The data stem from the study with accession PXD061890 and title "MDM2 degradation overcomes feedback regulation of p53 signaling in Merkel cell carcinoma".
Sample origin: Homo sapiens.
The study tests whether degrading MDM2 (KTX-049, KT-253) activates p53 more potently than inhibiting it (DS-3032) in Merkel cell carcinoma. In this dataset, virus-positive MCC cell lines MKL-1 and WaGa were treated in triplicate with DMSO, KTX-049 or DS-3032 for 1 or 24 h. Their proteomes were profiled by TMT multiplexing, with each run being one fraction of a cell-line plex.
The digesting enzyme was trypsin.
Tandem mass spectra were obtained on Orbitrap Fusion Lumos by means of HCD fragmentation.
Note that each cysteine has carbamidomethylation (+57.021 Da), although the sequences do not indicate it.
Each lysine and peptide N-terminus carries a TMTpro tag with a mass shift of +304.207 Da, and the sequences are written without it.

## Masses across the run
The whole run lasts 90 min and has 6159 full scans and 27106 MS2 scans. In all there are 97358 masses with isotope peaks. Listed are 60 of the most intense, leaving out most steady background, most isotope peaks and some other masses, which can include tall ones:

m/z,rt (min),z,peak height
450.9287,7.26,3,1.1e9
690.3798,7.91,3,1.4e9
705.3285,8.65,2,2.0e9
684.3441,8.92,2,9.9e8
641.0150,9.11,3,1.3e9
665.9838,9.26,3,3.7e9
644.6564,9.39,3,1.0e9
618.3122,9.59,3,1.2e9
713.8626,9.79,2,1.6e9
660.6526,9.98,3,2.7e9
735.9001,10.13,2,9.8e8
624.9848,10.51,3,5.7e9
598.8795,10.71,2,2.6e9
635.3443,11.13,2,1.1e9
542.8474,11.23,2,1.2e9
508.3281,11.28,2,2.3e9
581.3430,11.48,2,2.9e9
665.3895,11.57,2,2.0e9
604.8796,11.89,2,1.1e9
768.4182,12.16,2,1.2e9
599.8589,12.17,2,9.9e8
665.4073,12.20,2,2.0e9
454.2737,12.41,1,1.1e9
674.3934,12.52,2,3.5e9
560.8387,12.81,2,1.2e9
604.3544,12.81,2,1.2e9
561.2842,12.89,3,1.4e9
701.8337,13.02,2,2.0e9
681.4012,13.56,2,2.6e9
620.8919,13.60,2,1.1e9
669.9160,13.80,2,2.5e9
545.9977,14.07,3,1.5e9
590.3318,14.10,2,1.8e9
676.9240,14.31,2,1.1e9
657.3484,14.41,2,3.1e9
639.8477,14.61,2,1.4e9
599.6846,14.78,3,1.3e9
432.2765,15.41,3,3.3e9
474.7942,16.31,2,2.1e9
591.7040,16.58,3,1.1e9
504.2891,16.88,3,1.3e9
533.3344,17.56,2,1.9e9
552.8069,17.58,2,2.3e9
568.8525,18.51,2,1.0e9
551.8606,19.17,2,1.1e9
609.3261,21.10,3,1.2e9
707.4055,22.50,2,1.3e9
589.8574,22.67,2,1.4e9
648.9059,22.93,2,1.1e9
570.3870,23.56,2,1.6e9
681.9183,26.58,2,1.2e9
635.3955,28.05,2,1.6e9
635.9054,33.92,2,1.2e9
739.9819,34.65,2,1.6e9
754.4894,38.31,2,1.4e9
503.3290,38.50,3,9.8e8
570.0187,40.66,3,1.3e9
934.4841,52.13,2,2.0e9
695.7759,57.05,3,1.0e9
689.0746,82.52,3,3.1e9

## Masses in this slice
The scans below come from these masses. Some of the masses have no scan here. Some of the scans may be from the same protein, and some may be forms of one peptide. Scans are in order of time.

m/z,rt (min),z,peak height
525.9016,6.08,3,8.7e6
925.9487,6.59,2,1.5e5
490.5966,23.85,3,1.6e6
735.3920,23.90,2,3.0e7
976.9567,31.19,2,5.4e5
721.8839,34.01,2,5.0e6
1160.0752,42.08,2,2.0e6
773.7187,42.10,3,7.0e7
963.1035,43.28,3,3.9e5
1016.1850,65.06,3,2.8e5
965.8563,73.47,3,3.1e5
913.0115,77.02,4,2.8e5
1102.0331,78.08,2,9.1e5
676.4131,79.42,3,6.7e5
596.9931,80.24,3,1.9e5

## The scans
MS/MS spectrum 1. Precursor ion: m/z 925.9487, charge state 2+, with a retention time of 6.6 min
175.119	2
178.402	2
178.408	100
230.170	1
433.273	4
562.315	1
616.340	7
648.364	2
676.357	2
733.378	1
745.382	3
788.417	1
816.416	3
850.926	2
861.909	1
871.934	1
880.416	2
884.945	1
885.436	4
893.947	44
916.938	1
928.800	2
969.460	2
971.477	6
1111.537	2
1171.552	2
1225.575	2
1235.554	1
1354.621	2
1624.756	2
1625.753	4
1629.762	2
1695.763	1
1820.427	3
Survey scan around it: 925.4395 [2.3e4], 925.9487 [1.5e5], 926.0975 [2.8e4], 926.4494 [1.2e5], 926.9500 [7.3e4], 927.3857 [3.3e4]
Top candidate: QENGM[Oxidation]PEEPATTAR (prob. 90%)
From: Serine/threonine-protein kinase PAK 4 (PAK4, O96013)
Ions assigned: 175.12 y(1); 433.27 b(1); 562.32 b(2); 616.34 y(6); 648.36 a(3); 676.36 b(3); 733.38 b(4); 745.38 y(7); 816.42 b(5)-CH4SO; 880.42 b(5); 893.95 precursor-CH4SO++; 916.94 precursor-H2O++; 971.48 y(9); 1111.54 y(11)-CH4SO; 1171.55 b(8)-CH4SO; 1225.58 y(12)-CH4SO; 1235.55 b(8); 1354.62 y(13)-CH4SO

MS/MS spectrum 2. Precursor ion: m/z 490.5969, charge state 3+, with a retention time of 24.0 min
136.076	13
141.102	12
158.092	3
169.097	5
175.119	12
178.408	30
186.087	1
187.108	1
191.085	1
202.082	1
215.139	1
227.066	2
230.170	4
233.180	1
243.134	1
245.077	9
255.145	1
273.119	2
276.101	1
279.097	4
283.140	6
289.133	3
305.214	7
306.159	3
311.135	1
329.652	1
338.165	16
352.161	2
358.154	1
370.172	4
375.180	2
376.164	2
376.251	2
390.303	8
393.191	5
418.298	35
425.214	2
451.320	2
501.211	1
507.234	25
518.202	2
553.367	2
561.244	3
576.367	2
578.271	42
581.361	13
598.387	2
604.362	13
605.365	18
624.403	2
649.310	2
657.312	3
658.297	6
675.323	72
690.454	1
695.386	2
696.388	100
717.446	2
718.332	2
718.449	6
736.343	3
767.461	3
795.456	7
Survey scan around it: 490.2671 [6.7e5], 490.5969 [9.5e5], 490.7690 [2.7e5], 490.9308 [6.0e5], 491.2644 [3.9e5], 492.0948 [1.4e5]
Top candidate: LYDVPANSMR (prob. 99%)
From: Mitotic checkpoint protein BUB3 (BUB3, O43684)
Ions assigned: 136.08 imm. Y; 141.10 internal-PA-CO; 158.09 y(1)-NH3; 169.10 internal-PA; 175.12 y(1); 186.09 internal-AN; 202.08 internal-NS; 273.12 internal-ANS; 279.10 internal-YD; 283.14 internal-PAN; 289.13 y(2)-NH3; 305.21 whole tag; 306.16 y(2); 329.65 y(6)-NH3++; 338.17 y(6)++; 370.17 internal-PANS; 375.18 y(3)-H2O; 376.16 y(3)-NH3; 390.30 a(1); 393.19 y(3); 418.30 b(1); 501.21 internal-PANSM; 507.23 y(4); 553.37 a(2); 561.24 y(5)-NH3; 578.27 y(5); 581.36 b(2); 657.31 y(6)-H2O; 658.30 y(6)-NH3; 675.32 y(6); 696.39 b(3); 767.46 a(4); 795.46 b(4)

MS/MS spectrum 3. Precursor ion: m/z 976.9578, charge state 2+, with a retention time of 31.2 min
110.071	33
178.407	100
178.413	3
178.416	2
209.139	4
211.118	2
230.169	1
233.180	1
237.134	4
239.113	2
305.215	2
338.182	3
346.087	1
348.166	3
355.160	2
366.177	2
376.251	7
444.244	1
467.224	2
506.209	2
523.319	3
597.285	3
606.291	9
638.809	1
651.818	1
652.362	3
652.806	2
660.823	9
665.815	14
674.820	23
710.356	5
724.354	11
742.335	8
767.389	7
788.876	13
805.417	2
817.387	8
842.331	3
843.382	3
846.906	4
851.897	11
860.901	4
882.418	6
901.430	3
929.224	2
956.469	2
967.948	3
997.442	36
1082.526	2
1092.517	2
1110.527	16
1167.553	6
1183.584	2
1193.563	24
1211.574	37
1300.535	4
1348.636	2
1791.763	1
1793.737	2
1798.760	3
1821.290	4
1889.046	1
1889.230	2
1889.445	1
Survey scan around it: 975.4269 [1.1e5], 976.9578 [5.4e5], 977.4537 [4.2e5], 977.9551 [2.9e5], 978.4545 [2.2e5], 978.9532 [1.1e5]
Top candidate: AFEDDDITHVEGSVD (prob. 99%)
From: Obg-like ATPase 1 (OLA1, Q9NTK5)
Ions assigned: 110.07 imm. H; 209.14 internal-HV-CO; 211.12 internal-TH-CO; 237.13 internal-HV; 239.11 internal-TH; 305.22 whole tag; 338.18 internal-THV; 346.09 internal-DDD; 348.17 internal-HVE-H2O; 366.18 internal-HVE; 376.25 b(1); 467.22 internal-DITH; 506.21 y(5); 523.32 b(2); 652.36 b(3); 665.82 b(9)-H2O++; 674.82 b(9)++; 724.35 b(10)++; 742.34 y(7); 767.39 b(4); 788.88 b(11)++; 817.39 b(12)++; 843.38 y(8); 851.90 b(13)-H2O++; 860.90 b(13)++; 882.42 b(5); 901.43 b(14)-H2O++; 956.47 y(9); 967.95 precursor-H2O++; 997.44 b(6); 1082.53 a(7); 1092.52 b(7)-H2O; 1110.53 b(7); 1183.58 a(8); 1193.56 b(8)-H2O; 1211.57 b(8); 1348.64 b(9)

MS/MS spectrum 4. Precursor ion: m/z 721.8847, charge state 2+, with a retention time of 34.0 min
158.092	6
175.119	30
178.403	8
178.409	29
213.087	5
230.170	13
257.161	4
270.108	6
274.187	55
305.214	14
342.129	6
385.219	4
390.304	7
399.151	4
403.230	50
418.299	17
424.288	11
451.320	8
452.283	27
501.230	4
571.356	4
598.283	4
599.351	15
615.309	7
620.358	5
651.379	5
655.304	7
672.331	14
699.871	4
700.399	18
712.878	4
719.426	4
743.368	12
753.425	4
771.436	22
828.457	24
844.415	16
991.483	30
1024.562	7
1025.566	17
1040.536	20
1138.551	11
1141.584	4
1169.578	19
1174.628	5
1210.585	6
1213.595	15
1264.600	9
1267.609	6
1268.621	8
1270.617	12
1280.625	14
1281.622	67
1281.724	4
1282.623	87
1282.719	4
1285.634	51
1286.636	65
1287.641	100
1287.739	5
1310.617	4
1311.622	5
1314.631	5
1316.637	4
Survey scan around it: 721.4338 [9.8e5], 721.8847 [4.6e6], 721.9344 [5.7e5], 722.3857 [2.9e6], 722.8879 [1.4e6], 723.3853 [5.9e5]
Top candidate: FFTAGPDEVR (prob. 99%)
From: Obg-like ATPase 1 (OLA1, Q9NTK5)
Ions assigned: 158.09 y(1)-NH3; 175.12 y(1); 257.16 y(2)-NH3; 270.11 internal-GPD; 274.19 y(2); 305.21 whole tag; 342.13 internal-PDE; 385.22 y(3)-H2O; 399.15 internal-GPDE; 403.23 y(3); 424.29 a(1); 452.28 b(1); 501.23 y(4)-NH3; 571.36 a(2); 598.28 y(5)-NH3; 599.35 b(2); 615.31 y(5); 655.30 y(6)-NH3; 672.33 y(6); 700.40 b(3); 712.88 precursor-H2O++; 743.37 y(7); 753.43 b(4)-H2O; 771.44 b(4); 828.46 b(5); 844.42 y(8); 991.48 y(9); 1040.54 b(7); 1141.58 a(8); 1169.58 b(8)

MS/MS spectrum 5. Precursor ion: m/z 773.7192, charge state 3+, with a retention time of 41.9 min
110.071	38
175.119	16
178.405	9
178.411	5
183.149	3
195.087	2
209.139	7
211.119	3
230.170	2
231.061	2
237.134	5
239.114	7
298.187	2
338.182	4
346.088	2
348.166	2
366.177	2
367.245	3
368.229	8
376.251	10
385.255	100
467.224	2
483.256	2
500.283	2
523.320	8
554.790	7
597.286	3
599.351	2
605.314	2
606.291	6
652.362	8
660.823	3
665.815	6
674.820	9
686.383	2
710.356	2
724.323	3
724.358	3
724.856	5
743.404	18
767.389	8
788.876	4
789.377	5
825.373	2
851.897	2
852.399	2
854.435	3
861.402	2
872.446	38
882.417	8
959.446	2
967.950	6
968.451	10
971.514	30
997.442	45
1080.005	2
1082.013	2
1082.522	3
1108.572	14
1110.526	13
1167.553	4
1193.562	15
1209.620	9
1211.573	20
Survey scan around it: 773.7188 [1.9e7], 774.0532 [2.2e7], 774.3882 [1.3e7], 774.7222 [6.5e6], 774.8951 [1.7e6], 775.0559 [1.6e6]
Compared with scan 3, the neutral mass is about 366.23 Da heavier. The peaks in common include that scan's b(4), b(5), b(6), b(7), b(8), b(9)++, b(10)++ and b(11)++. Moved by the same mass: scan 3's y(5) to 872.45 (y(8) here), y(7) to 1108.57 (y(10) here), y(8) to 1209.62 (y(11) here).
Top candidate: AFEDDDITHVEGSVDPIR (prob. 99%)
From: Obg-like ATPase 1 (OLA1, Q9NTK5)
Ions assigned: 110.07 imm. H; 175.12 y(1); 209.14 internal-HV-CO; 211.12 internal-TH-CO; 231.06 internal-DD; 237.13 internal-HV; 239.11 internal-TH; 338.18 internal-THV; 346.09 internal-DDD; 348.17 internal-HVE-H2O; 366.18 internal-HVE; 367.25 y(3)-H2O; 368.23 y(3)-NH3; 376.25 b(1); 385.26 y(3); 467.22 internal-DITH; 483.26 y(4)-NH3; 500.28 y(4); 523.32 b(2); 554.79 y(10)++; 599.35 y(5); 605.31 y(11)++; 652.36 b(3); 665.82 b(9)-H2O++; 674.82 b(9)++; 686.38 y(6); 724.36 b(10)++; 724.86 b(10)++ iso1; 743.40 y(7); 767.39 b(4); 788.88 b(11)++; 789.38 b(11)++ iso1; 851.90 b(13)-H2O++; 852.40 b(13)-H2O++ iso1; 854.44 y(8)-H2O; 872.45 y(8); 882.42 b(5); 967.95 b(15)++; 968.45 b(15)++ iso1; 971.51 y(9); 997.44 b(6); 1108.57 y(10); 1110.53 b(7); 1193.56 b(8)-H2O; 1209.62 y(11); 1211.57 b(8)

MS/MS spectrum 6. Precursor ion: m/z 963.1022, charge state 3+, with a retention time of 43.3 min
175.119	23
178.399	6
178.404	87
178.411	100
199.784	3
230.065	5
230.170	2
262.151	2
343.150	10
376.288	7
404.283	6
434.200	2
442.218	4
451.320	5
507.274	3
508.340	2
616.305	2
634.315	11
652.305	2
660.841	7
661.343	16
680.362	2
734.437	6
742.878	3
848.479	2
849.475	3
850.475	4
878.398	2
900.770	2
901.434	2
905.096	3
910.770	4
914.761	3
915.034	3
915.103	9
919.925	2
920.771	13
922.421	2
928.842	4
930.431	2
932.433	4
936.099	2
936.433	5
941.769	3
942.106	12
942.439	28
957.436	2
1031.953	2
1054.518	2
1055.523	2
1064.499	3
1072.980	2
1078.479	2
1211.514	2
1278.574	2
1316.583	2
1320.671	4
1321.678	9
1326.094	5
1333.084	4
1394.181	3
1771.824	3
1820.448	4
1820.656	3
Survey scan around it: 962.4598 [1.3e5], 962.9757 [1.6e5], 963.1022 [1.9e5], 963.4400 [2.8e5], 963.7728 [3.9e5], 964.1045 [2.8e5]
Top candidate: no confident match

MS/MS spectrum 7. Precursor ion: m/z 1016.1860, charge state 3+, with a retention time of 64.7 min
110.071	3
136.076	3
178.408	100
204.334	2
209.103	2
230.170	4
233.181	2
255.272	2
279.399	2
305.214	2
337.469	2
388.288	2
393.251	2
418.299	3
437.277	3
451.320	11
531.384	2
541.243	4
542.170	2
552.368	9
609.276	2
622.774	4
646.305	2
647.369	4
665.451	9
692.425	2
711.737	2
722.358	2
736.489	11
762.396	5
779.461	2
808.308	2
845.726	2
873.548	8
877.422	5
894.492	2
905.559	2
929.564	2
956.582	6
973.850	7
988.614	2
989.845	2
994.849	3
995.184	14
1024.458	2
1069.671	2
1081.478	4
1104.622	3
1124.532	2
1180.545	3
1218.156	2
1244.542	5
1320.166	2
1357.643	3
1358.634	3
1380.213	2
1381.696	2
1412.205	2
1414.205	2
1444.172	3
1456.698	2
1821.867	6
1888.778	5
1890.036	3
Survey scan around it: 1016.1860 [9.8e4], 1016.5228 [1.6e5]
Top candidate: DNLDDM[Oxidation]GYIVENDVIM[Oxidation]HALTK (prob. 99%)
From: Ubiquinone biosynthesis monooxygenase COQ6, mitochondrial (COQ6, Q9Y2Z9)
Ions assigned: 110.07 imm. H; 136.08 imm. Y; 305.21 whole tag; 437.28 y(5)++; 451.32 y(1); 552.37 y(2); 647.37 b(3); 665.45 y(3); 736.49 y(4); 762.40 b(4); 873.55 y(5); 877.42 b(5); 956.58 y(6)-CH4SO; 994.85 precursor-CH4SO+++; 1024.46 b(6); 1069.67 y(7)-CH4SO; 1081.48 b(7); 1180.55 b(8)-CH4SO; 1244.54 b(8); 1456.70 b(10)

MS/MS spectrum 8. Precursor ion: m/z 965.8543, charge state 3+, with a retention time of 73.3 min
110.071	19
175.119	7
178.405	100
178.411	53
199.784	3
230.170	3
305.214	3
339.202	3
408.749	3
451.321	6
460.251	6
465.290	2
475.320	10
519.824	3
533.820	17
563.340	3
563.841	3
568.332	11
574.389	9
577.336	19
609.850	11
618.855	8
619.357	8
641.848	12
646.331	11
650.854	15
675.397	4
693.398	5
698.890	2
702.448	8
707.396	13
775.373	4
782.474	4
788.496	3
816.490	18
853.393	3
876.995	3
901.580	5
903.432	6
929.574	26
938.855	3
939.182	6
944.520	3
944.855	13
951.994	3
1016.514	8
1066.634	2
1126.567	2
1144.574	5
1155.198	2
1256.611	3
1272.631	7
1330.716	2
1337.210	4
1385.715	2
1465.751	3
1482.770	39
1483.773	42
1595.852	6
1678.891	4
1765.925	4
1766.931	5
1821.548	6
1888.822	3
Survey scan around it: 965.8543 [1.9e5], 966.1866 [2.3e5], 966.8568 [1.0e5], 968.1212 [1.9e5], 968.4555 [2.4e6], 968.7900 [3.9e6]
Top candidate: GIVQNLHSM[Oxidation]LPIQQLQEWGVER (prob. 99%)
From: Sedoheptulokinase (SHPK, Q9UHJ6)
Ions assigned: 110.07 imm. H; 175.12 y(1); 305.21 whole tag; 339.20 internal-PIQ; 460.25 y(4); 475.32 b(2); 533.82 b(7)++; 568.33 b(8)-H2O++; 574.39 b(3); 577.34 b(8)++; 641.85 b(9)-H2O++; 646.33 y(5); 650.85 b(9)++; 702.45 b(4); 707.40 b(10)++; 775.37 y(6); 788.50 a(5); 816.49 b(5); 901.58 a(6); 903.43 y(7); 929.57 b(6); 944.52 precursor-CH4SO+++; 1016.51 y(8); 1066.63 b(7); 1126.57 y(9)-H2O; 1144.57 y(9); 1272.63 y(10); 1385.72 y(11); 1465.75 y(12)-NH3; 1482.77 y(12); 1483.77 y(12) iso1; 1595.85 y(13); 1678.89 y(14)-CH4SO; 1765.93 y(15)-CH4SO; 1766.93 y(15)-CH4SO iso1

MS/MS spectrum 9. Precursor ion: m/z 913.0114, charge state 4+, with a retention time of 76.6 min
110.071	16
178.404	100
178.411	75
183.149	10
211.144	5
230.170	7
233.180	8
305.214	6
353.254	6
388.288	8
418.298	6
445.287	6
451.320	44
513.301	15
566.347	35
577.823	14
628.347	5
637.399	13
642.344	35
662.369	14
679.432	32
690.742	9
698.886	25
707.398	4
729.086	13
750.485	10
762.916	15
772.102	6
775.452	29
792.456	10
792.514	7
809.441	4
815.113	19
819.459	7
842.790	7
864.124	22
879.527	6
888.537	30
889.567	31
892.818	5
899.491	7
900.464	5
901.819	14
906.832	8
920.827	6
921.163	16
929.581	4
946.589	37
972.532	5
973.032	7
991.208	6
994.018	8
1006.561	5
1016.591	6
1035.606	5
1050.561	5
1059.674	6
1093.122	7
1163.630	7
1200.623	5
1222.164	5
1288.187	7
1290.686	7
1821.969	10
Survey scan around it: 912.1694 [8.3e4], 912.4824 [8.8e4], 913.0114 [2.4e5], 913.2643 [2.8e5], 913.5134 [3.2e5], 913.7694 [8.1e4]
Top candidate: DIEIIHEELQLKDEEM[Oxidation]IGPIIDK (prob. 99%)
From: Obg-like ATPase 1 (OLA1, Q9NTK5)
Ions assigned: 110.07 imm. H; 183.15 internal-PI-CO; 211.14 internal-PI; 305.21 whole tag; 445.29 y(5)++; 451.32 y(1); 513.30 b(6)++; 566.35 y(2); 577.82 b(7)++; 642.34 b(8)++; 662.37 b(3); 679.43 y(3); 690.74 b(12)+++; 698.89 b(9)++; 729.09 b(13)+++; 762.92 b(10)++; 772.10 b(14)+++; 775.45 b(4); 792.51 y(4); 815.11 b(15)+++; 819.46 b(11)++; 864.12 b(16)+++; 888.54 b(5); 889.57 y(5); 901.82 b(17)+++; 920.83 b(18)+++; 921.16 y(18)+++; 946.59 y(6); 1006.56 y(12)++; 1035.61 b(12)++; 1059.67 y(7); 1093.12 b(13)++; 1222.16 b(15)++

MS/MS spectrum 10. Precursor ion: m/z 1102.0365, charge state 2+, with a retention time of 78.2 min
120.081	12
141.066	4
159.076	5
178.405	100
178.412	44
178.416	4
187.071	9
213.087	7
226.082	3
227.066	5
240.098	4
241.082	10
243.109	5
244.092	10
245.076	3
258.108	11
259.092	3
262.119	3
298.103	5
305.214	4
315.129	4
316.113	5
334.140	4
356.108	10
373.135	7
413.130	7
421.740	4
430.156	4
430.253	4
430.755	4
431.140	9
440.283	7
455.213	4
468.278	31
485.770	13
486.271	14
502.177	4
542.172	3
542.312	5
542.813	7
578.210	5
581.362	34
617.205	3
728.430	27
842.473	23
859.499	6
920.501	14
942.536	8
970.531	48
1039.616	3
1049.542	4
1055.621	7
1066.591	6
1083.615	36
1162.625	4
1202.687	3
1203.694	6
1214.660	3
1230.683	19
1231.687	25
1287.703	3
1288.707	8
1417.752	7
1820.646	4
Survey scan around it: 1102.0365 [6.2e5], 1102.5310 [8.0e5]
Top candidate: no confident match

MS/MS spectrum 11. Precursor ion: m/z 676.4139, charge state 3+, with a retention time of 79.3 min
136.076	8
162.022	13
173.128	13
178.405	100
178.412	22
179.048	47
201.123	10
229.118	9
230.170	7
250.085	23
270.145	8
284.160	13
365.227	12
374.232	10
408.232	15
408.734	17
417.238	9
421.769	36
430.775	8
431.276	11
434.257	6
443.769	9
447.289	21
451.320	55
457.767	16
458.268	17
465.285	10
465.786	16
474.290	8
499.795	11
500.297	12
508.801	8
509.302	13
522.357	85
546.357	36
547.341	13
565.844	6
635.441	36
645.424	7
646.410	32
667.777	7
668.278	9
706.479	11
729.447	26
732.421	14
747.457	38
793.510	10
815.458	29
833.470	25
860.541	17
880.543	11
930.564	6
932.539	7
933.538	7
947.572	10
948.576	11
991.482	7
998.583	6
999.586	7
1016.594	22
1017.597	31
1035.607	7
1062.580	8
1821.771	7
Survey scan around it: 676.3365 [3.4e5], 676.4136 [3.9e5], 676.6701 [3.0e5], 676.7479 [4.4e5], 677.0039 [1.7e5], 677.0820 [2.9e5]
Top candidate: ELVTLSSLSSAIAK (prob. 99%)
From: Fanconi anemia group B protein (FANCB, Q8NB91)
Ions assigned: 434.26 b(1); 451.32 y(1); 522.36 y(2); 547.34 b(2); 635.44 y(3); 646.41 b(3); 706.48 y(4); 729.45 b(4)-H2O; 747.46 b(4); 793.51 y(5); 860.54 b(5); 880.54 y(6); 947.57 b(6); 948.58 b(6) iso1; 1016.59 b(7)-H2O
Apparently also in the isolation window: AAVEGTVEAGATVESTAC (3+), giving 179.05 y(1); 250.09 y(2); 447.29 b(2); 546.36 b(3); 732.42 b(5); 833.47 b(6); 932.54 b(7)

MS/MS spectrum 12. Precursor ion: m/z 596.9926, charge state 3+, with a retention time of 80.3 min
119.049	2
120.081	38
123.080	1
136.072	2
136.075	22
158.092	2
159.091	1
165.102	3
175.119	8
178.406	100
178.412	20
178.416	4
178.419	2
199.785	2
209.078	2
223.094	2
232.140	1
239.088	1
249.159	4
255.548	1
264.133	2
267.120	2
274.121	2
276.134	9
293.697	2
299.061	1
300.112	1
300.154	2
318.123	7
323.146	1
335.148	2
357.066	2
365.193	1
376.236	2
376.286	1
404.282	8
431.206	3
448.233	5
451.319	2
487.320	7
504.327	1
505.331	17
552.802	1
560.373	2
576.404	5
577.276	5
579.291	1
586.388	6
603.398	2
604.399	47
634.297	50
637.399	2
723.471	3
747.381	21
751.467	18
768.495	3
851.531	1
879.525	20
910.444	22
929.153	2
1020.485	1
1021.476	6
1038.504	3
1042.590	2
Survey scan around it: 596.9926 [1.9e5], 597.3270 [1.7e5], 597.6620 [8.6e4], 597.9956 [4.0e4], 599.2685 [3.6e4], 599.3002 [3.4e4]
Top candidate: VTVFQYIGELCR (prob. 99%)
From: Long-chain fatty acid transport protein 3 (SLC27A3, Q5K4L6) (or a close relative)
Ions assigned: 120.08 imm. F; 136.08 imm. Y; 158.09 y(1)-NH3; 175.12 y(1); 274.12 internal-LC; 276.13 internal-FQ; 300.15 internal-IGE; 318.12 y(2)-NH3; 335.15 y(2); 376.29 a(1); 404.28 b(1); 431.21 y(3)-NH3; 448.23 y(3); 487.32 b(2)-H2O; 505.33 b(2); 576.40 a(3); 577.28 y(4); 586.39 b(3)-H2O; 604.40 b(3); 634.30 y(5); 723.47 a(4); 747.38 y(6); 751.47 b(4); 851.53 a(5); 879.53 b(5); 910.44 y(7); 1020.49 y(8)-H2O; 1021.48 y(8)-NH3; 1038.50 y(8); 1042.59 b(6)

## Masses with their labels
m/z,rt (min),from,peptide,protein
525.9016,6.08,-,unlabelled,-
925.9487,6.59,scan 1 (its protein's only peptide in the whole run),QENGM[Oxidation]PEEPATTAR,PAK4 (rests on one peptide)
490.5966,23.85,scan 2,LYDVPANSMR,BUB3
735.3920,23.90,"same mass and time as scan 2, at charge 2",LYDVPANSMR,BUB3
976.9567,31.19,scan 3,AFEDDDITHVEGSVD,OLA1
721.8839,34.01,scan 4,FFTAGPDEVR,OLA1
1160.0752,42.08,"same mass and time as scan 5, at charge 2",AFEDDDITHVEGSVDPIR,OLA1
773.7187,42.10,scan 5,AFEDDDITHVEGSVDPIR,OLA1
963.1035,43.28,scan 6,unlabelled,-
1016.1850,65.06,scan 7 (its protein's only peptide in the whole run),DNLDDM[Oxidation]GYIVENDVIM[Oxidation]HALTK,COQ6 (rests on one peptide)
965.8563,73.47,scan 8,GIVQNLHSM[Oxidation]LPIQQLQEWGVER,SHPK
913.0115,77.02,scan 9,DIEIIHEELQLKDEEM[Oxidation]IGPIIDK,OLA1
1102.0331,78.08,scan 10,unlabelled,-
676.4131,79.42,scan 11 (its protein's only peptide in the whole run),ELVTLSSLSSAIAK,FANCB (rests on one peptide)
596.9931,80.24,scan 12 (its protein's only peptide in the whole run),VTVFQYIGELCR,SLC27A3 (or a close relative) (rests on one peptide)

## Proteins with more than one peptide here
- Scans 3, 4, 5 and 9: 4 peptides of Obg-like ATPase 1 (OLA1, Q9NTK5). These scans cover residues 126-166 and 308-317 of its 396 residues.